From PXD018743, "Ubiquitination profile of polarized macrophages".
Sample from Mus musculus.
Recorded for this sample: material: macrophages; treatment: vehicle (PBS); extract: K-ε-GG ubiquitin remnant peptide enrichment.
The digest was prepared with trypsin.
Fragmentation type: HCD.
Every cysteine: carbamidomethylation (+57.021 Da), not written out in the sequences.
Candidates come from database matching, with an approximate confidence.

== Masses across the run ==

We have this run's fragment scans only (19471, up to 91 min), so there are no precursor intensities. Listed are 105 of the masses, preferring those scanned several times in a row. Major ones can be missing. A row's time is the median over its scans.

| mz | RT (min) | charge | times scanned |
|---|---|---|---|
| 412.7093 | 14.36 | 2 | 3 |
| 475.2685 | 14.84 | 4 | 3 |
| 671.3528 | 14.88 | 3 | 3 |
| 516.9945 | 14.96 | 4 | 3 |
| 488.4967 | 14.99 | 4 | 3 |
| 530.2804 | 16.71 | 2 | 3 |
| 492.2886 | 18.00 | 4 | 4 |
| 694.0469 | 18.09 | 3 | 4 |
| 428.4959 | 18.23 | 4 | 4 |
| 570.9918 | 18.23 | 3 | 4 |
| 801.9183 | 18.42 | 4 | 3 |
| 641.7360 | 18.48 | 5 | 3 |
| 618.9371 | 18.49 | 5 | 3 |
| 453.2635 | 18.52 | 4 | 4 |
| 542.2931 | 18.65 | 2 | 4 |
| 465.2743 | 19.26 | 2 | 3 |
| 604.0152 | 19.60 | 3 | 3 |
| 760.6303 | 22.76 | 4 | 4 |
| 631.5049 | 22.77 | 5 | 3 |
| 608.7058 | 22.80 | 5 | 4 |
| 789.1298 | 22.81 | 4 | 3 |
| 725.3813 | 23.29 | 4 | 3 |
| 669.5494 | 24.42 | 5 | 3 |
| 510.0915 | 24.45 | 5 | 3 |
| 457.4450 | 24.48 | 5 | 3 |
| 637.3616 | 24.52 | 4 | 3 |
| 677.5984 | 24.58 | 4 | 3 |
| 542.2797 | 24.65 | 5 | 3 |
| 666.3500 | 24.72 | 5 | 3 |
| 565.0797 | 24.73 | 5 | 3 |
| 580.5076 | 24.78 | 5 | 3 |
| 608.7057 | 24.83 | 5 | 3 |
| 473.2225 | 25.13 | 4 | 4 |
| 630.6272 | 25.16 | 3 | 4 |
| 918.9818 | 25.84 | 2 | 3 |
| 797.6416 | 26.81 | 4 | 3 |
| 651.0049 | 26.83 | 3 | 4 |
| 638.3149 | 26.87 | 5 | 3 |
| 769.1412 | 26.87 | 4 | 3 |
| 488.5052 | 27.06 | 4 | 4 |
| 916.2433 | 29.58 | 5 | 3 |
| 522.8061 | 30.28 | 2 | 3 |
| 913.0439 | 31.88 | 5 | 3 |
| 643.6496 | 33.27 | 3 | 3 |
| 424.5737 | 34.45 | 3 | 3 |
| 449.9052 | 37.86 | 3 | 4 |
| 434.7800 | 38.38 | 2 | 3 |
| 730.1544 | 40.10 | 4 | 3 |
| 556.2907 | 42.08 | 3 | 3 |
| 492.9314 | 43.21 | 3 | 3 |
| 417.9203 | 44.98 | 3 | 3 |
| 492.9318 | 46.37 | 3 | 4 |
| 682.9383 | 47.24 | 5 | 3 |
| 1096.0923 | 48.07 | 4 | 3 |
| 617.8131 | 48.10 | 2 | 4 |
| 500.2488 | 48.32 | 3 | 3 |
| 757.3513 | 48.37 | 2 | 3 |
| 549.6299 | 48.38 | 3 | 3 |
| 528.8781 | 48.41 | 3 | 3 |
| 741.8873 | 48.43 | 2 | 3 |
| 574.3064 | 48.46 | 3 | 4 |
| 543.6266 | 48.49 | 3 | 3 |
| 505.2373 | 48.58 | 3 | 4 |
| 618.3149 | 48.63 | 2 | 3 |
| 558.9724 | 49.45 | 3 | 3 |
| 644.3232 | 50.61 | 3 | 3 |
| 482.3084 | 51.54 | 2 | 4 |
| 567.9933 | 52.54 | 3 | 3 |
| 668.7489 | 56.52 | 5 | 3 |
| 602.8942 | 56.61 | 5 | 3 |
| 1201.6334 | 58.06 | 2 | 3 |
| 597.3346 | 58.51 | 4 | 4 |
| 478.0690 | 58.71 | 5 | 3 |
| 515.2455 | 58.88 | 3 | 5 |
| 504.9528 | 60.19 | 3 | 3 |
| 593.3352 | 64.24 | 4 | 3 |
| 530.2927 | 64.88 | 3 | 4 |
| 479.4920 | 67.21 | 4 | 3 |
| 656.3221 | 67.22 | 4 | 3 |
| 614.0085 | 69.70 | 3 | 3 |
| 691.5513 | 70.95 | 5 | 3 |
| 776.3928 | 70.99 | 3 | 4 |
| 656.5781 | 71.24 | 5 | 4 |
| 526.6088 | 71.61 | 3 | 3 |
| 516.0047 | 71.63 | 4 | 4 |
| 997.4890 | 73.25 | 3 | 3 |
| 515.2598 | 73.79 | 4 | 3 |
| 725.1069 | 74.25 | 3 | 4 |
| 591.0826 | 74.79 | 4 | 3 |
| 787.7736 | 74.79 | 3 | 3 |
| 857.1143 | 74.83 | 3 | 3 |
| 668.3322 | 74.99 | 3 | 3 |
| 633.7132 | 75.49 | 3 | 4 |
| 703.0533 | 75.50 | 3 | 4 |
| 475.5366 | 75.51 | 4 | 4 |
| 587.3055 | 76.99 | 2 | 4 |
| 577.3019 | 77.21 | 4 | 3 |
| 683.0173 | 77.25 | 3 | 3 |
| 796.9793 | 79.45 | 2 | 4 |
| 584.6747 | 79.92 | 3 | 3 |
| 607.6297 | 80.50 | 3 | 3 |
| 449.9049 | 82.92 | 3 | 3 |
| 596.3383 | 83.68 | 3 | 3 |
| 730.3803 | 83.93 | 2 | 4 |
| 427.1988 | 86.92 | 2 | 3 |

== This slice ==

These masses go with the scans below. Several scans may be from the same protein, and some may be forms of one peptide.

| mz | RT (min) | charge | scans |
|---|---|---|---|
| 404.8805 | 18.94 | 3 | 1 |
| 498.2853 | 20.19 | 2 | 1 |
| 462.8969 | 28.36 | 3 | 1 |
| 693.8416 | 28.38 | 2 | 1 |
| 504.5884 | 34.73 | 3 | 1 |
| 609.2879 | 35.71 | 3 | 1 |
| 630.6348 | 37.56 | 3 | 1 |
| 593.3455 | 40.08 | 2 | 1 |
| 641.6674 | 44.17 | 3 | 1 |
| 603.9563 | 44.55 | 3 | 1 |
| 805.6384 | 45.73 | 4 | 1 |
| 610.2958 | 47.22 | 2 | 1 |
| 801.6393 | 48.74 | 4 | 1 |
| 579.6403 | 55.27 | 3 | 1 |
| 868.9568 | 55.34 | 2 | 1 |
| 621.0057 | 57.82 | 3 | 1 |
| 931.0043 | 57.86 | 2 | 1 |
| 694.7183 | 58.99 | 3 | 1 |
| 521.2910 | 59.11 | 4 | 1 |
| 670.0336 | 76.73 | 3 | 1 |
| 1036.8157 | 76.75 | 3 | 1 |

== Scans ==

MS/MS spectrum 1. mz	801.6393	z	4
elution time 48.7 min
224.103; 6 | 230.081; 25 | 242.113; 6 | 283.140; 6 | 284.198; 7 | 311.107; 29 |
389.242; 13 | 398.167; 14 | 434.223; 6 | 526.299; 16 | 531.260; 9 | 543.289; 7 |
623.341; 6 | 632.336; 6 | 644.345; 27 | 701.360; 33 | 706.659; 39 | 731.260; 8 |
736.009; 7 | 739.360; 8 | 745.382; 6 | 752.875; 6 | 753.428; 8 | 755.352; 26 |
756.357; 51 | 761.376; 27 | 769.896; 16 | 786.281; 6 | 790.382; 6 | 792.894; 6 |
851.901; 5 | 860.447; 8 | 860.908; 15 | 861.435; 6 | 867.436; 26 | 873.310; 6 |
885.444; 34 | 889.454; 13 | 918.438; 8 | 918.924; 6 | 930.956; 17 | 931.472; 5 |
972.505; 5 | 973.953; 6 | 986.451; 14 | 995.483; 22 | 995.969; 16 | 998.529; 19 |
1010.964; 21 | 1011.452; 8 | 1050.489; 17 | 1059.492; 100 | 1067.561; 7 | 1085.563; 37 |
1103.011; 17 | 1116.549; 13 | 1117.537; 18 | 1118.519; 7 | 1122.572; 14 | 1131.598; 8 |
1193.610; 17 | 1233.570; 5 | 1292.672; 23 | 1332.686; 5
Interpretation: KAEAMLGPSLSPGQDSEGDSSYK[GG]NIHLEK via the M+1 peak
Est. probability: 0.99
Marked peaks: 224.103 [internal GPS-H2O]; 242.113 [internal GPS]; 283.140 [internal PGQ]; 389.242 [y3]; 398.167 [internal PGQD]; 434.223 [b9-H2O^2]; 526.299 [y4]; 531.260 [b5]; 543.289 [b11^2]; 623.341 [y9^2]; 644.345 [b6]; 701.360 [b7]; 706.659 [y18^3]; 752.875 [y12^2]; 753.428 [y6]; 851.901 [y14-H2O^2]; 860.908 [y14^2]; 867.436 [b9-H2O]; 885.444 [b9]; 918.438 [y15^2]; 973.953 [y16-NH3^2]; 998.529 [b10]; 1010.964 [y17^2]; 1050.489 [y18-H2O^2]; 1059.492 [y18^2]; 1067.561 [b11-H2O]; 1085.563 [b11]; 1103.011 [y19^2]; 1332.686 [y10]

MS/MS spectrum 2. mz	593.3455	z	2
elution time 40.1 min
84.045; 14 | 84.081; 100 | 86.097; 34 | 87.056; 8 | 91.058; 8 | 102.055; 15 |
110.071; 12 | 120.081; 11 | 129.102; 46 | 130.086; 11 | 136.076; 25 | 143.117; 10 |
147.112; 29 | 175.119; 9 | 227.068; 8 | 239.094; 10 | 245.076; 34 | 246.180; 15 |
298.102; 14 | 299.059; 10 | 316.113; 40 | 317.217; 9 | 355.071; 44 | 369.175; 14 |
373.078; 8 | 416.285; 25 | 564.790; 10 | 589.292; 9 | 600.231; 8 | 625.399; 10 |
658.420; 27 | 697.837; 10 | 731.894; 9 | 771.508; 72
Interpretation: EDAVLK[GG]VAVK
Est. probability: 0.99
Marked peaks: 84.045 [imm E-H2O]; 84.081 [imm K-NH3]; 86.097 [imm L/I]; 102.055 [a1]; 129.102 [y1-H2O]; 130.086 [y1-NH3]; 147.112 [y1]; 227.068 [b2-H2O]; 245.076 [b2]; 246.180 [y2]; 298.102 [b3-H2O]; 316.113 [b3]; 317.217 [y3]; 416.285 [y4]; 658.420 [y5]; 771.508 [y6]

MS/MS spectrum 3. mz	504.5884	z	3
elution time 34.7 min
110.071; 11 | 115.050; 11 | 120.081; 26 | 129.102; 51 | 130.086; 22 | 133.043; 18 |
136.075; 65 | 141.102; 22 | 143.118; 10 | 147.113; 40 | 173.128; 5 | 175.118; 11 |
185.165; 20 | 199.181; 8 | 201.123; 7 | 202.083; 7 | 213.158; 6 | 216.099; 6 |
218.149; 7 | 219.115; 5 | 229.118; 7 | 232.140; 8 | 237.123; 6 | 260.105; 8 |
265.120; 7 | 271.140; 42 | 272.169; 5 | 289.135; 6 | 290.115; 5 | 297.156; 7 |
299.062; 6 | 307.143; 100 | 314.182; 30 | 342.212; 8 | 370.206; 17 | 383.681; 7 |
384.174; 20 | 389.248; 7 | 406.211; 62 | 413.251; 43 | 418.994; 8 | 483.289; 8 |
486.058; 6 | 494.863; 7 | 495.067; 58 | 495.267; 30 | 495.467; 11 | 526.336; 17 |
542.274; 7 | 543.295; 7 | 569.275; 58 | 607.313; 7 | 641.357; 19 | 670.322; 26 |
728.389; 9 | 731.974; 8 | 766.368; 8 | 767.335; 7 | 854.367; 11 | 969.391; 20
Interpretation: AK[GG]VLDSNTYVCK
Est. probability: 0.99
Marked peaks: 129.102 [y1-H2O]; 130.086 [y1-NH3]; 133.043 [imm C(cam)]; 136.075 [imm Y]; 147.113 [y1]; 185.165 [internal VL-CO]; 201.123 [internal LD-CO]; 202.083 [internal SN]; 213.158 [internal VL]; 216.099 [internal NT]; 229.118 [internal LD]; 237.123 [internal TY-CO]; 260.105 [internal VC]; 265.120 [internal TY]; 289.135 [y2-H2O]; 290.115 [y2-NH3]; 297.156 [b2-NH3]; 307.143 [y2]; 314.182 [b2]; 342.212 [internal K[GG]V]; 383.681 [y6-H2O^2]; 384.174 [y6-NH3^2]; 406.211 [y3]; 413.251 [b3]; 526.336 [b4]; 569.275 [y4]; 641.357 [b5]; 670.322 [y5]; 728.389 [b6]; 767.335 [y6-NH3]; 854.367 [y7-NH3]; 969.391 [y8-NH3]

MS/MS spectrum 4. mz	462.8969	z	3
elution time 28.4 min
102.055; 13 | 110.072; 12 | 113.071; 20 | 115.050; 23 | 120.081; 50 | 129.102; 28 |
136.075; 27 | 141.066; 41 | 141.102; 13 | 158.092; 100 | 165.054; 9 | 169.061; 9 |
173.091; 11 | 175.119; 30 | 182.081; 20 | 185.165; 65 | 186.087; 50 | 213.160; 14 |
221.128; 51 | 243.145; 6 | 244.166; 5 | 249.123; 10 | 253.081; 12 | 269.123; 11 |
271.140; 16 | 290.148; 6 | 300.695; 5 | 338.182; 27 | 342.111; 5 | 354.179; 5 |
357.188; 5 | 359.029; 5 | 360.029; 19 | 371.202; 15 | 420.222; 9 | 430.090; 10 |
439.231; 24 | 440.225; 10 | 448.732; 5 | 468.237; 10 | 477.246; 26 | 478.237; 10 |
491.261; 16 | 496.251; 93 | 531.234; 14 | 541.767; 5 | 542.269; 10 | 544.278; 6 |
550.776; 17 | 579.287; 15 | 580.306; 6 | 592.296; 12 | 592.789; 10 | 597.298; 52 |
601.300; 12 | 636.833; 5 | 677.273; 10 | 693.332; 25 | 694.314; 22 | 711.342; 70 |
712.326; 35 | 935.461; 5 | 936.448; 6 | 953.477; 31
Interpretation: NATFK[GG]NTGTYR
Est. probability: 0.99
Marked peaks: 120.081 [imm F]; 136.075 [imm Y]; 158.092 [a2]; 169.061 [b2-NH3]; 173.091 [internal AT]; 175.119 [y1]; 186.087 [b2]; 221.128 [internal TF-CO]; 249.123 [internal TF]; 269.123 [b3-H2O]; 290.148 [y5-H2O^2]; 338.182 [y2]; 357.188 [internal K[GG]N]; 439.231 [y3]; 468.237 [y7-H2O^2]; 477.246 [y7^2]; 478.237 [y4-H2O]; 491.261 [internal TFK[GG]]; 496.251 [y4]; 541.767 [y8-H2O^2]; 542.269 [y8-NH3^2]; 550.776 [y8^2]; 579.287 [y5-H2O]; 592.296 [y9-H2O^2]; 592.789 [y9-NH3^2]; 597.298 [y5]; 601.300 [y9^2]; 693.332 [y6-H2O]; 694.314 [y6-NH3]; 711.342 [y6]; 935.461 [y7-H2O]; 936.448 [y7-NH3]; 953.477 [y7]

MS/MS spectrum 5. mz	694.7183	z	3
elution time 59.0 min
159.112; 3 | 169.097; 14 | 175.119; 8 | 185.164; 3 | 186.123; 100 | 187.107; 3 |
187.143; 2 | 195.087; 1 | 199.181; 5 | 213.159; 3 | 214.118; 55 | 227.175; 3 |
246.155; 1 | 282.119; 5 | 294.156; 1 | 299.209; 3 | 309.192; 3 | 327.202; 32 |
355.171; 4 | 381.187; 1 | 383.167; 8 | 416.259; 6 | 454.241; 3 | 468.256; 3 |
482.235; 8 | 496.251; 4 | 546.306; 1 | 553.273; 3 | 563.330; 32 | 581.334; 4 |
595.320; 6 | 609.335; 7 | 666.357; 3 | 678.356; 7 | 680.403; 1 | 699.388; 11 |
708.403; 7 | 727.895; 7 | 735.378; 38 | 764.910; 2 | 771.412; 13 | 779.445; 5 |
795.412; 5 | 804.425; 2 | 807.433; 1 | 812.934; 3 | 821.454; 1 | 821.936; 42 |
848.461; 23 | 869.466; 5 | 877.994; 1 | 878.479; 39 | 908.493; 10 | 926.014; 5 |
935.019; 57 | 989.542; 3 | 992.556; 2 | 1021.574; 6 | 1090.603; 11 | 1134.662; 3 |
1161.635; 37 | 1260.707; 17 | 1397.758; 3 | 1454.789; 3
Interpretation: NVLLTSGHVAK[GG]IGDFGLAR
Est. probability: 0.99
Marked peaks: 175.119 [y1]; 185.164 [internal VL-CO]; 186.123 [a2]; 195.087 [internal GH]; 199.181 [internal LL-CO]; 213.159 [internal VL]; 214.118 [b2]; 227.175 [internal LL]; 246.155 [y2]; 282.119 [internal SGH]; 294.156 [internal GHV]; 299.209 [a3]; 309.192 [b3-H2O]; 327.202 [b3]; 381.187 [internal SGHV]; 383.167 [internal TSGH]; 416.259 [y4]; 546.306 [y5-NH3]; 563.330 [y5]; 609.335 [b11-NH3^2]; 678.356 [y6]; 699.388 [y12^2]; 727.895 [y13^2]; 735.378 [y7]; 771.412 [y14^2]; 812.934 [y15-H2O^2]; 821.936 [y15^2]; 848.461 [y8]; 869.466 [y16-H2O^2]; 878.479 [y16^2]; 926.014 [y17-H2O^2]; 935.019 [y17^2]; 992.556 [b10]; 1090.603 [y9]; 1161.635 [y10]; 1260.707 [y11]; 1397.758 [y12]; 1454.789 [y13]

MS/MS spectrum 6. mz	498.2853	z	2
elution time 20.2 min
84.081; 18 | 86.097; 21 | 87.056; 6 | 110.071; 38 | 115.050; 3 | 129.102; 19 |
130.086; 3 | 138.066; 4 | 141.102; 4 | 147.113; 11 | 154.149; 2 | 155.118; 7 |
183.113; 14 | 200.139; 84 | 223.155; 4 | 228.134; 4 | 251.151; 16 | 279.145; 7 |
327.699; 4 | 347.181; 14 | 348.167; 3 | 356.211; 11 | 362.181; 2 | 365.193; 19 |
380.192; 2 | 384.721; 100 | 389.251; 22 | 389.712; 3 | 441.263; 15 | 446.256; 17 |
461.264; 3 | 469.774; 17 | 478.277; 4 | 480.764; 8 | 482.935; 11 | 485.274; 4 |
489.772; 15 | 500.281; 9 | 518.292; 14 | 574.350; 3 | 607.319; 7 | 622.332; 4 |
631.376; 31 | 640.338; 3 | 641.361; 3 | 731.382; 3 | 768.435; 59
Interpretation: NIHLEK[GG]K
Est. probability: 0.99
Marked peaks: 84.081 [imm K-NH3]; 86.097 [imm L/I]; 87.056 [a1]; 110.071 [imm H]; 129.102 [y1-H2O]; 130.086 [y1-NH3]; 147.113 [y1]; 200.139 [a2]; 223.155 [internal IH-CO]; 228.134 [b2]; 251.151 [internal IH]; 347.181 [b3-H2O]; 348.167 [b3-NH3]; 362.181 [internal HLE-H2O]; 365.193 [b3]; 380.192 [internal HLE]; 384.721 [y5^2]; 389.251 [y2]; 441.263 [y6^2]; 478.277 [b4]; 485.274 [internal LEK[GG]]; 489.772 [precursor-NH3^2]; 500.281 [y3-H2O]; 518.292 [y3]; 607.319 [b5]; 622.332 [internal HLEK[GG]]; 631.376 [y4]; 768.435 [y5]

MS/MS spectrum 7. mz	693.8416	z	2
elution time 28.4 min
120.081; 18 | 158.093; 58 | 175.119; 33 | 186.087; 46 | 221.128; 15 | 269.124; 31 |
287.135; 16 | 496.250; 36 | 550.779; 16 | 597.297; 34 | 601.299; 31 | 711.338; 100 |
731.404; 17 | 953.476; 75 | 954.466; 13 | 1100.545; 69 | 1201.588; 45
Same neutral mass as scan 4, at another charge and at about the same time. The peaks in common include that scan's b2, y1, y4, y5, y6, y7, y8^2 and y9^2.
Interpretation: NATFK[GG]NTGTYR
Est. probability: 0.99
Marked peaks: 120.081 [imm F]; 158.093 [a2]; 175.119 [y1]; 186.087 [b2]; 269.124 [b3-H2O]; 287.135 [b3]; 496.250 [y4]; 550.779 [y8^2]; 597.297 [y5]; 601.299 [y9^2]; 711.338 [y6]; 953.476 [y7]; 1100.545 [y8]; 1201.588 [y9]

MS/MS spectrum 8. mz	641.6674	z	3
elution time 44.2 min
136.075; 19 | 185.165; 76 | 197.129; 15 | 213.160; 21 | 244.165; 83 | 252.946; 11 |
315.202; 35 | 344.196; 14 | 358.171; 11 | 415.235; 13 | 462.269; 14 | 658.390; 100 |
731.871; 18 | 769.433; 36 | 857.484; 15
Interpretation: LVK[GG]DGYQM[Oxidation]AQPVFAPK via the M+1 peak
Est. probability: 0.90
Marked peaks: 136.075 [imm Y]; 185.165 [a2]; 197.129 [internal PV]; 213.160 [b2]; 244.165 [y2]; 315.202 [y3]; 344.196 [internal PVF]; 358.171 [internal K[GG]D]; 415.235 [internal PVFA]; 462.269 [y4]; 658.390 [y6]; 857.484 [y8]

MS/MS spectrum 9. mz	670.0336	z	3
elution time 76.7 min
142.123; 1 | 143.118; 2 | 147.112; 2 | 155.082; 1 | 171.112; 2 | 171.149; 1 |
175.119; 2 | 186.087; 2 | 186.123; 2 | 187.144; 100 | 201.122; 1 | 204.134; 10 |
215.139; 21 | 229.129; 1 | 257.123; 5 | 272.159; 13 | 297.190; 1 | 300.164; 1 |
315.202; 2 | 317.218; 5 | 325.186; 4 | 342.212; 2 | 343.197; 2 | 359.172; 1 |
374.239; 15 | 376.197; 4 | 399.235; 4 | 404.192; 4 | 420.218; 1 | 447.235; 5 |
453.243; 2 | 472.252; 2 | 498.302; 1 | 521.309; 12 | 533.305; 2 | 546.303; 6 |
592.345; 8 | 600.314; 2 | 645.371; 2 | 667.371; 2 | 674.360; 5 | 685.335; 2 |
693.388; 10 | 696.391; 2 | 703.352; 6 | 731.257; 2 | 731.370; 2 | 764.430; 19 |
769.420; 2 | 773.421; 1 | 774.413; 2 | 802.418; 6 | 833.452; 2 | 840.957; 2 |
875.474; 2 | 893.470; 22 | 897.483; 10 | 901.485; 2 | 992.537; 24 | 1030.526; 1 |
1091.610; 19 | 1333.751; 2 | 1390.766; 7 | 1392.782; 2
Interpretation: TLGAGAFGK[GG]VVEATAFGLGK
Est. probability: 0.99
Marked peaks: 143.118 [internal LG-CO]; 147.112 [y1]; 171.112 [internal LG]; 186.087 [internal GAG]; 186.123 [y2-H2O]; 187.144 [a2]; 204.134 [y2]; 215.139 [b2]; 257.123 [internal GAGA]; 272.159 [b3]; 300.164 [internal GK[GG]]; 315.202 [a4]; 317.218 [y3]; 325.186 [b4-H2O]; 342.212 [internal K[GG]V]; 343.197 [b4]; 374.239 [y4]; 399.235 [internal GK[GG]V]; 447.235 [y9^2]; 453.243 [b6-H2O]; 498.302 [internal GK[GG]VV]; 521.309 [y5]; 546.303 [y11^2]; 592.345 [y6]; 600.314 [b7-H2O]; 667.371 [y12^2]; 693.388 [y7]; 764.430 [y8]; 769.420 [y14^2]; 833.452 [y16^2]; 893.470 [y9]; 897.483 [y18^2]; 992.537 [y10]; 1091.610 [y11]; 1333.751 [y12]; 1390.766 [y13]

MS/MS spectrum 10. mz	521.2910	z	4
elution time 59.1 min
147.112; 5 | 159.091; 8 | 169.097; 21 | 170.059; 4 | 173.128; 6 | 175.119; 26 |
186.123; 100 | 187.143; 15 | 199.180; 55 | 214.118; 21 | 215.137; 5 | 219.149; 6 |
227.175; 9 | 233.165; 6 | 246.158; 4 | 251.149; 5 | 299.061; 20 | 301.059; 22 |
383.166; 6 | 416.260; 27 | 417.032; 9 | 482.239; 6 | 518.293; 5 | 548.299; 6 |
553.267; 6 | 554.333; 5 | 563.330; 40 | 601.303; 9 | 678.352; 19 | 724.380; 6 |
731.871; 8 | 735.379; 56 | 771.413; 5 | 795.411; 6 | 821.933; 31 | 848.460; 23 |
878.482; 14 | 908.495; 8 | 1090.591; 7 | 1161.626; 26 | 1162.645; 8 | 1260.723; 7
Same neutral mass as scan 5, in a different charge state and at about the same time. The peaks in common include that scan's y7, y8, y9, y10, y11, y14^2, y15^2 and y16^2.
Interpretation: NVLLTSGHVAK[GG]IGDFGLAR
Est. probability: 0.99
Marked peaks: 175.119 [y1]; 186.123 [a2]; 187.143 [internal LT-CO]; 199.180 [internal LL-CO]; 214.118 [b2]; 215.137 [internal LT]; 227.175 [internal LL]; 246.158 [y2]; 383.166 [internal TSGH]; 416.260 [y4]; 548.299 [y15^3]; 563.330 [y5]; 678.352 [y6]; 735.379 [y7]; 771.413 [y14^2]; 821.933 [y15^2]; 848.460 [y8]; 878.482 [y16^2]; 1090.591 [y9]; 1161.626 [y10]; 1260.723 [y11]

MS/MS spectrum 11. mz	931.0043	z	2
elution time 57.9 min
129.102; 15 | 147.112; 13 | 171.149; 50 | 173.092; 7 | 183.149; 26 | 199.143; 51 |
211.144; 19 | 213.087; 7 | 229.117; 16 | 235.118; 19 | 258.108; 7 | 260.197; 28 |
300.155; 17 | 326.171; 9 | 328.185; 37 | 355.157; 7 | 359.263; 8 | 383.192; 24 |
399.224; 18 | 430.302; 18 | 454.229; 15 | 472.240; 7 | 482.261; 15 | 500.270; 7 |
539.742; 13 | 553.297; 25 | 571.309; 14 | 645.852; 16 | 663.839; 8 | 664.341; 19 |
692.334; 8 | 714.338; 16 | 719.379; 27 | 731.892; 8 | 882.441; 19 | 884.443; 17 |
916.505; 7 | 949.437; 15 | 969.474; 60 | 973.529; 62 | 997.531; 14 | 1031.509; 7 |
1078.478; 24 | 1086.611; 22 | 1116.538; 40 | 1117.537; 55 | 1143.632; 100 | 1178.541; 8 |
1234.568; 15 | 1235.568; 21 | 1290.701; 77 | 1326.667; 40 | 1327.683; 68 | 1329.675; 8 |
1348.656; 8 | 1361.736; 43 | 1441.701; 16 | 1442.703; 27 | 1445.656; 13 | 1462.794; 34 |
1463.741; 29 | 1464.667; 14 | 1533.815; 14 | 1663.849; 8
Interpretation: VVEATAFGLGK[GG]EDAVLK
Est. probability: 0.99
Marked peaks: 129.102 [y1-H2O]; 147.112 [y1]; 171.149 [a2]; 173.092 [internal AT]; 199.143 [b2]; 229.117 [internal VE]; 260.197 [y2]; 300.155 [internal VEA]; 328.185 [b3]; 359.263 [y3]; 399.224 [b4]; 430.302 [y4]; 482.261 [b5-H2O]; 500.270 [b5]; 553.297 [b6-H2O]; 571.309 [b6]; 645.852 [y11^2]; 731.892 [y13^2]; 916.505 [y7]; 973.529 [y8]; 1086.611 [y9]; 1143.632 [y10]; 1290.701 [y11]; 1361.736 [y12]; 1462.794 [y13]; 1533.815 [y14]

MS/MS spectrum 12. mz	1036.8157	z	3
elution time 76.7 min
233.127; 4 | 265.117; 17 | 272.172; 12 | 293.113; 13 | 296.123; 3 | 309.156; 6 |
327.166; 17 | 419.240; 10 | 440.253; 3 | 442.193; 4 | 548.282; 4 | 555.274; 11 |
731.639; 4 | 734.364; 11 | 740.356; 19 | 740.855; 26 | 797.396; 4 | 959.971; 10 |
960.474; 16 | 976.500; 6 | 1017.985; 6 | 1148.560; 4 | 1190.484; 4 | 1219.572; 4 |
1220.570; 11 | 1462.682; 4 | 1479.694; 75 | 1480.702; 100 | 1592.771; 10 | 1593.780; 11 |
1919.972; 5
Interpretation: YEGNSYTFIDPTQLPYNEK[GG]WEFPR
Est. probability: 0.90
Marked peaks: 265.117 [a2]; 272.172 [y2]; 293.113 [b2]; 309.156 [internal PTQ-H2O]; 327.166 [internal PTQ]; 419.240 [y3]; 440.253 [internal PTQL]; 442.193 [internal DPTQ]; 548.282 [y4]; 734.364 [y5]; 740.356 [y10^2]; 740.855 [y10^2 isotope]; 959.971 [y14^2]; 960.474 [y14^2 isotope]; 976.500 [y6]; 1190.484 [b10]; 1219.572 [y8]; 1462.682 [y10-NH3]; 1479.694 [y10]; 1480.702 [y10 isotope]; 1592.771 [y11]; 1593.780 [y11 isotope]

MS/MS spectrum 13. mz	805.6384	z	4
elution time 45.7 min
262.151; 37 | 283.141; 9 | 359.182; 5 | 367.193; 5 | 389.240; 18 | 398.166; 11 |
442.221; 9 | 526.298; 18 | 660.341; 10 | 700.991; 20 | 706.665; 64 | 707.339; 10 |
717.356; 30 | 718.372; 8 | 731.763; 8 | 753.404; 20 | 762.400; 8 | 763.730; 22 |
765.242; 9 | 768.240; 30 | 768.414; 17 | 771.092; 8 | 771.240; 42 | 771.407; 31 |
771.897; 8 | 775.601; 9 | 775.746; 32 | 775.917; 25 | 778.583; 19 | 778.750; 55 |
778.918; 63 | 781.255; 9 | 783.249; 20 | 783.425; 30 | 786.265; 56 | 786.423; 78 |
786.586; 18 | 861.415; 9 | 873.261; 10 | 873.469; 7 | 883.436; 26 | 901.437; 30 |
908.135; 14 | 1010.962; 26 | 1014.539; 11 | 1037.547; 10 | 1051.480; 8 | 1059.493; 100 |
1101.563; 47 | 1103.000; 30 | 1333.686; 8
Interpretation: KAEAM[Oxidation]LGPSLSPGQDSEGDSSYK[GG]NIHLEK via the M+1 peak
Est. probability: 0.90
Marked peaks: 283.141 [internal PGQ]; 359.182 [b7^2]; 389.240 [y3]; 398.166 [internal PGQD]; 442.221 [b9-H2O^2]; 526.298 [y4]; 660.341 [b6]; 706.665 [y18^3]; 717.356 [b7]; 883.436 [b9-H2O]; 901.437 [b9]; 1010.962 [y17^2]; 1014.539 [b10]; 1059.493 [y18^2]; 1101.563 [b11]; 1103.000 [y19^2]

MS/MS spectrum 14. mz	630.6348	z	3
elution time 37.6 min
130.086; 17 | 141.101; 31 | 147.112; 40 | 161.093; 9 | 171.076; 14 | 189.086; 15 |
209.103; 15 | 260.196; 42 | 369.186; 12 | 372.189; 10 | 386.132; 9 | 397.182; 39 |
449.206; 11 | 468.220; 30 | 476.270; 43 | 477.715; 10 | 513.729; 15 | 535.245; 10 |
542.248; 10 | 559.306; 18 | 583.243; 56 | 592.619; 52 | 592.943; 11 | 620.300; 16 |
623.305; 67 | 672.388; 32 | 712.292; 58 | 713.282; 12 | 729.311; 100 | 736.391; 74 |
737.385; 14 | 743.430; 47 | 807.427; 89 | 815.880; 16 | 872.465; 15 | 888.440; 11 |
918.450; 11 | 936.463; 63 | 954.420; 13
Interpretation: STAHADEK[GG]EALM[Oxidation]SELK
Est. probability: 0.99
Marked peaks: 130.086 [y1-NH3]; 147.112 [y1]; 161.093 [a2]; 171.076 [b2-H2O]; 189.086 [b2]; 209.103 [internal AH]; 260.196 [y2]; 369.186 [a4]; 372.189 [internal EK[GG]]; 397.182 [b4]; 468.220 [b5]; 476.270 [y4]; 477.715 [b8^2]; 559.306 [y5-CH4SO]; 583.243 [b6]; 623.305 [y5]; 672.388 [y6-CH4SO]; 712.292 [b7]; 736.391 [y6]; 743.430 [y7-CH4SO]; 807.427 [y7]; 815.880 [y13^2]; 872.465 [y8-CH4SO]; 918.450 [y8-H2O]; 936.463 [y8]; 954.420 [b8]

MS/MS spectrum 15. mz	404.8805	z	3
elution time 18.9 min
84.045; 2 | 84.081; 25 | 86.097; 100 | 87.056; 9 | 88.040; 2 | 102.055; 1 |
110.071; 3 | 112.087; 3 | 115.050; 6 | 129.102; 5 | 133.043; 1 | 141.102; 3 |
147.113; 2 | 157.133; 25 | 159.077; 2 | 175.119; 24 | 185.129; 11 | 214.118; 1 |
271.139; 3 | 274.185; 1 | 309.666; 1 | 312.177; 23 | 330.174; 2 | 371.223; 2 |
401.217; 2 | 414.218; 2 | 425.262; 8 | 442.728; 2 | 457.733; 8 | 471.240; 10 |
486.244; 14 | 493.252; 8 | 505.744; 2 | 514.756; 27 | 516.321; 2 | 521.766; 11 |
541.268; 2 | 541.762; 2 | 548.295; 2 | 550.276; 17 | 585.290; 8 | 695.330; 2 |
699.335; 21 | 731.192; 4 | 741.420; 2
Interpretation: LASK[GG]NCIHR
Est. probability: 0.99
Marked peaks: 86.097 [imm L/I]; 87.056 [imm N]; 110.071 [imm H]; 112.087 [imm R-NH3]; 133.043 [imm C(cam)]; 157.133 [a2]; 159.077 [internal AS]; 175.119 [y1]; 185.129 [b2]; 312.177 [y2]; 330.174 [internal SK[GG]]; 401.217 [internal ASK[GG]]; 425.262 [y3]; 471.240 [y6^2]; 514.756 [y7^2]; 541.268 [y8-H2O^2]; 541.762 [y8-NH3^2]; 550.276 [y8^2]; 585.290 [y4]; 699.335 [y5]

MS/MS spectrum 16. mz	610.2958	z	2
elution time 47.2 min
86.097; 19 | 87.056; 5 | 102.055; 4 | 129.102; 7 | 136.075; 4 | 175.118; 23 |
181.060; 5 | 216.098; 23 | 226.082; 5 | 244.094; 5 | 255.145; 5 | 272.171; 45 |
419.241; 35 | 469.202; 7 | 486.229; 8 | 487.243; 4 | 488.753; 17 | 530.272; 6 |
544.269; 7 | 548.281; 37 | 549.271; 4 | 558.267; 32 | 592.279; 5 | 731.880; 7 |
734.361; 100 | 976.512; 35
Compared with scan 12, this peptide measures about 1888.85 Da lighter. The peaks in common include scan 12's y2, y3, y4 and y5.
Interpretation: NEK[GG]WEFPR
Est. probability: 0.99
Marked peaks: 87.056 [a1]; 102.055 [imm E]; 175.118 [y1]; 216.098 [a2]; 226.082 [b2-H2O]; 244.094 [b2]; 255.145 [y2-NH3]; 272.171 [y2]; 419.241 [y3]; 469.202 [b3-NH3]; 486.229 [b3]; 488.753 [y6^2]; 530.272 [y4-H2O]; 544.269 [y7-H2O^2]; 548.281 [y4]; 558.267 [internal EK[GG]W]; 734.361 [y5]

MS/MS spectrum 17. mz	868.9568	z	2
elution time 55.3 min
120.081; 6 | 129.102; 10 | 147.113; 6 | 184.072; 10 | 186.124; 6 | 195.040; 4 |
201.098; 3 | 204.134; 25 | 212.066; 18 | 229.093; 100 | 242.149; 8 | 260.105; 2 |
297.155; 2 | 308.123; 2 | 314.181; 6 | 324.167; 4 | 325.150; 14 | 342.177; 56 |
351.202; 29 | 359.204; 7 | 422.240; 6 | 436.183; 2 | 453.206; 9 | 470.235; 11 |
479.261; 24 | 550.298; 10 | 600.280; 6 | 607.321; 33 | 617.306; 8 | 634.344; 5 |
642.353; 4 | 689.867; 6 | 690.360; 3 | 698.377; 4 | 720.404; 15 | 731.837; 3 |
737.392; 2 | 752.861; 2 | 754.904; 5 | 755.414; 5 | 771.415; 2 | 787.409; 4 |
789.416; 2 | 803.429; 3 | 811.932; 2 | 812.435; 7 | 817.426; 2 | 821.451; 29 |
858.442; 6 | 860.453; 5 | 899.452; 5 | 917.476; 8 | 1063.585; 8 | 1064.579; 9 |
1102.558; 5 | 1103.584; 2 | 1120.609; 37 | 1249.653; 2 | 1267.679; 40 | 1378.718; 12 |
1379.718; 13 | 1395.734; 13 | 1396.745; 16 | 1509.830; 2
Interpretation: NNLQFGK[GG]TLGAGAFGK
Est. probability: 0.99
Marked peaks: 120.081 [imm F]; 129.102 [y1-H2O]; 147.113 [y1]; 186.124 [y2-H2O]; 201.098 [a2]; 204.134 [y2]; 212.066 [b2-NH3]; 229.093 [b2]; 242.149 [internal LQ]; 314.181 [a3]; 324.167 [b3-H2O]; 325.150 [b3-NH3]; 342.177 [b3]; 351.202 [y3]; 422.240 [y4]; 453.206 [b4-NH3]; 470.235 [b4]; 479.261 [y5]; 550.298 [y6]; 600.280 [b5-NH3]; 607.321 [y7]; 617.306 [b5]; 634.344 [y12^2]; 698.377 [y13^2]; 720.404 [y8]; 811.932 [y15^2]; 821.451 [y9]; 1063.585 [y10]; 1064.579 [y10 isotope]; 1103.584 [y11-NH3]; 1120.609 [y11]; 1267.679 [y12]; 1378.718 [y13-NH3]; 1379.718 [y13-NH3 isotope]; 1395.734 [y13]; 1396.745 [y13 isotope]

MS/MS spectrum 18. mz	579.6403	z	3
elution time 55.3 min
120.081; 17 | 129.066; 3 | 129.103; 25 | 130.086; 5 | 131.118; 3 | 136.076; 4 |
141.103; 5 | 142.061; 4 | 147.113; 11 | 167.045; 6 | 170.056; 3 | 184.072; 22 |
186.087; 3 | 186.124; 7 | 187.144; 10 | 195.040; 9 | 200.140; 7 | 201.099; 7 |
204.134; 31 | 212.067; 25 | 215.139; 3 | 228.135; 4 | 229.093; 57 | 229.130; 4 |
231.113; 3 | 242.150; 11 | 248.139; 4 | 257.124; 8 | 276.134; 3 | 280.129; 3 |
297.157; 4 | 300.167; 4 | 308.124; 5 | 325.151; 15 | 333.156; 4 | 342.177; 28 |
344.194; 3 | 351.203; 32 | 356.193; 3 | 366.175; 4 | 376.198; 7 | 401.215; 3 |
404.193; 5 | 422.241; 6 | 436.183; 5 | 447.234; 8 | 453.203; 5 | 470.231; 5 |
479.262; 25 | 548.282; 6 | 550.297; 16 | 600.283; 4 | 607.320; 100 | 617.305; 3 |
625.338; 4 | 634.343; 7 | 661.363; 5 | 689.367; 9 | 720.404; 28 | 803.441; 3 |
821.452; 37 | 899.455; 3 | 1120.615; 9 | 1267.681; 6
Same neutral mass as scan 17, in a different charge state and at about the same time. The peaks in common include that scan's y5, y6, y7, y8, y9, y11, y12 and y12^2.
Interpretation: NNLQFGK[GG]TLGAGAFGK
Est. probability: 0.99
Marked peaks: 120.081 [imm F]; 129.066 [internal GA]; 129.103 [y1-H2O]; 130.086 [y1-NH3]; 147.113 [y1]; 186.087 [internal GAG]; 186.124 [y2-H2O]; 187.144 [internal TL-CO]; 200.140 [internal NL-CO]; 201.099 [a2]; 204.134 [y2]; 212.067 [b2-NH3]; 215.139 [internal TL]; 228.135 [internal NL]; 229.093 [b2]; 242.150 [internal LQ]; 248.139 [internal QF-CO]; 257.124 [internal GAGA]; 276.134 [internal QF]; 300.167 [internal GK[GG]]; 325.151 [b3-NH3]; 333.156 [internal QFG]; 342.177 [b3]; 344.194 [internal K[GG]T]; 351.203 [y3]; 356.193 [internal NLQ]; 401.215 [internal GK[GG]T]; 422.241 [y4]; 447.234 [internal FGK[GG]]; 470.231 [b4]; 479.262 [y5]; 548.282 [internal FGK[GG]T]; 550.297 [y6]; 600.283 [b5-NH3]; 607.320 [y7]; 617.305 [b5]; 625.338 [y12-H2O^2]; 634.343 [y12^2]; 689.367 [y13-H2O^2]; 720.404 [y8]; 803.441 [y9-H2O]; 821.452 [y9]; 1120.615 [y11]; 1267.681 [y12]

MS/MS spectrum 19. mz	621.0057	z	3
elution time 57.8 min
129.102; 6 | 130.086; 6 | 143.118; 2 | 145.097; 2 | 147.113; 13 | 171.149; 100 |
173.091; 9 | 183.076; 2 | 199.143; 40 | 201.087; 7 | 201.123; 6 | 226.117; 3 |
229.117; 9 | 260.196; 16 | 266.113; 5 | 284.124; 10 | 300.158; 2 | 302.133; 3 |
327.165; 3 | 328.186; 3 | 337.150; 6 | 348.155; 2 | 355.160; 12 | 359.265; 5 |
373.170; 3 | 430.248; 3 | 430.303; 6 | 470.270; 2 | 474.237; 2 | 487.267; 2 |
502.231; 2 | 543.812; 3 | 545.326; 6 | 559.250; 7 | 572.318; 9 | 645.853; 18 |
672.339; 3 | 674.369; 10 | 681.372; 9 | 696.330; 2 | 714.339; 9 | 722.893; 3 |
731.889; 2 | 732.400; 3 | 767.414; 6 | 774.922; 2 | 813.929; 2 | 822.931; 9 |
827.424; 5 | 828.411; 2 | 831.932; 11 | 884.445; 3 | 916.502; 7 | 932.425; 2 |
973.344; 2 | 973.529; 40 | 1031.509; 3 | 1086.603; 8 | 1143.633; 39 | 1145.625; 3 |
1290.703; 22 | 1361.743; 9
Same neutral mass as scan 11, in a different charge state and at about the same time. Shared peaks include that scan's y7, y8, y9, y10, y11, y11^2, y12 and y13^2.
Interpretation: VVEATAFGLGK[GG]EDAVLK
Est. probability: 0.99
Marked peaks: 129.102 [y1-H2O]; 130.086 [y1-NH3]; 145.097 [internal AT-CO]; 147.113 [y1]; 171.149 [a2]; 173.091 [internal AT]; 183.076 [internal EA-H2O]; 199.143 [b2]; 201.087 [internal EA]; 201.123 [internal VE-CO]; 229.117 [internal VE]; 260.196 [y2]; 284.124 [internal EAT-H2O]; 302.133 [internal EAT]; 328.186 [b3]; 359.265 [y3]; 373.170 [internal EATA]; 430.303 [y4]; 470.270 [internal GLGK[GG]]; 487.267 [y8^2]; 543.812 [y9^2]; 545.326 [y5]; 572.318 [y10^2]; 645.853 [y11^2]; 674.369 [y6]; 681.372 [y12^2]; 722.893 [y13-H2O^2]; 731.889 [y13^2]; 767.414 [y14^2]; 822.931 [y15-H2O^2]; 831.932 [y15^2]; 916.502 [y7]; 973.529 [y8]; 1086.603 [y9]; 1143.633 [y10]; 1290.703 [y11]; 1361.743 [y12]

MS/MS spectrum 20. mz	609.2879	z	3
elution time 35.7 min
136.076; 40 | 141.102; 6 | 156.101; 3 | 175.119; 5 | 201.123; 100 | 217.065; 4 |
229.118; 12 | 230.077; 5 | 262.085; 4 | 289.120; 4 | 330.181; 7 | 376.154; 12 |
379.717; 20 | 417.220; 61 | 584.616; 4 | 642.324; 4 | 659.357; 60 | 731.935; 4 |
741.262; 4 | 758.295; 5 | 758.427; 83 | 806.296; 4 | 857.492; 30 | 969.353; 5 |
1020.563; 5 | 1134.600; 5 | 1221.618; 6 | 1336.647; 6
Interpretation: DIM[Oxidation]NDSNYVVK[GG]GNAR
Est. probability: 0.99
Marked peaks: 136.076 [imm Y]; 175.119 [y1]; 201.123 [a2]; 229.118 [b2]; 230.077 [internal ND]; 262.085 [internal M[Oxidation]N]; 330.181 [y5^2]; 376.154 [b3]; 379.717 [y6^2]; 417.220 [y4]; 642.324 [y5-NH3]; 659.357 [y5]; 758.427 [y6]; 806.296 [b7]; 857.492 [y7]; 969.353 [b8]; 1020.563 [y8]; 1134.600 [y9]; 1221.618 [y10]; 1336.647 [y11]

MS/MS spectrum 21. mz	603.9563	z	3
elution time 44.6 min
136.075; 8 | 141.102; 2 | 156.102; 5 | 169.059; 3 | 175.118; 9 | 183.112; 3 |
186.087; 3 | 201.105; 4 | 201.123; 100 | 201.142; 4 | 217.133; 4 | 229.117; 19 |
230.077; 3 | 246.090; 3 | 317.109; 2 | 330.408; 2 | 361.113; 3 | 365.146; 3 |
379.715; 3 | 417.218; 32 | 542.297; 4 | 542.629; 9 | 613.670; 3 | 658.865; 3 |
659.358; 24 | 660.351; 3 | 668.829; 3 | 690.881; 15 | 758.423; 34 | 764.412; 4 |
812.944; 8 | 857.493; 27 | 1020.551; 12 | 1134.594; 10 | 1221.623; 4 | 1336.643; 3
Against scan 20, the neutral mass is about 15.99 Da lighter. The peaks in common include that scan's y5, y6, y6^2, y7, y8, y9, y10 and y11.
Interpretation: DIMNDSNYVVK[GG]GNAR
Est. probability: 0.99
Marked peaks: 136.075 [imm Y]; 175.118 [y1]; 186.087 [internal NA]; 201.123 [a2]; 229.117 [b2]; 230.077 [internal ND]; 246.090 [internal MN]; 317.109 [internal NDS]; 361.113 [internal MND]; 365.146 [internal SNY]; 379.715 [y6^2]; 417.218 [y4]; 659.358 [y5]; 668.829 [y11^2]; 758.423 [y6]; 857.493 [y7]; 1020.551 [y8]; 1134.594 [y9]; 1221.623 [y10]; 1336.643 [y11]

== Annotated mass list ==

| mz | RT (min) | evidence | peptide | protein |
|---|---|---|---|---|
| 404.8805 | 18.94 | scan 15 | LASK[GG]NCIHR | Csf1r (or a close relative) |
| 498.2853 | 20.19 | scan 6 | NIHLEK[GG]K | Csf1r |
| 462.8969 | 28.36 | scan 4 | NATFK[GG]NTGTYR | Csf1r |
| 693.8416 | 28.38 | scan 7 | NATFK[GG]NTGTYR | Csf1r |
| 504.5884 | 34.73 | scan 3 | AK[GG]VLDSNTYVCK | Csf1r |
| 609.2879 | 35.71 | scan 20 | DIM[Oxidation]NDSNYVVK[GG]GNAR | Csf1r |
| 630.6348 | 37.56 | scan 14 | STAHADEK[GG]EALM[Oxidation]SELK | Csf1r |
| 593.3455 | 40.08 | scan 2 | EDAVLK[GG]VAVK | Csf1r |
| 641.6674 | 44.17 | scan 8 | LVK[GG]DGYQM[Oxidation]AQPVFAPK via the M+1 peak | Csf1r |
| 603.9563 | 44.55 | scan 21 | DIMNDSNYVVK[GG]GNAR | Csf1r |
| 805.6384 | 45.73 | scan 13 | KAEAM[Oxidation]LGPSLSPGQDSEGDSSYK[GG]NIHLEK via the M+1 peak | Csf1r |
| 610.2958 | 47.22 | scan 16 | NEK[GG]WEFPR | Csf1r |
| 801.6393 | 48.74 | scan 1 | KAEAMLGPSLSPGQDSEGDSSYK[GG]NIHLEK via the M+1 peak | Csf1r |
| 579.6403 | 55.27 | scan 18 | NNLQFGK[GG]TLGAGAFGK | Csf1r |
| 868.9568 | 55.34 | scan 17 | NNLQFGK[GG]TLGAGAFGK | Csf1r |
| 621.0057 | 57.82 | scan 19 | VVEATAFGLGK[GG]EDAVLK | Csf1r |
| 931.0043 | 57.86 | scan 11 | VVEATAFGLGK[GG]EDAVLK | Csf1r |
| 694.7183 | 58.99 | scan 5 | NVLLTSGHVAK[GG]IGDFGLAR | Csf1r |
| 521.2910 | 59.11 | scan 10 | NVLLTSGHVAK[GG]IGDFGLAR | Csf1r |
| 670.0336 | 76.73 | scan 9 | TLGAGAFGK[GG]VVEATAFGLGK | Csf1r |
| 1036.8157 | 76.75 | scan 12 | YEGNSYTFIDPTQLPYNEK[GG]WEFPR | Csf1r |

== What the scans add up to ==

- Scans 1, 2, 3, 4, 5, 6, 7, 8, 9, 10, 11, 12, 13, 14, 15, 16, 17, 18, 19, 20 and 21: 15 peptides of Macrophage colony-stimulating factor 1 receptor (Csf1r, P09581). These scans cover residues 73-83, 167-178, 554-614, 618-633, 676-705, 767-775, 781-814 and 866-881 of its 977 residues. 1 of the peptides could also come from a close relative.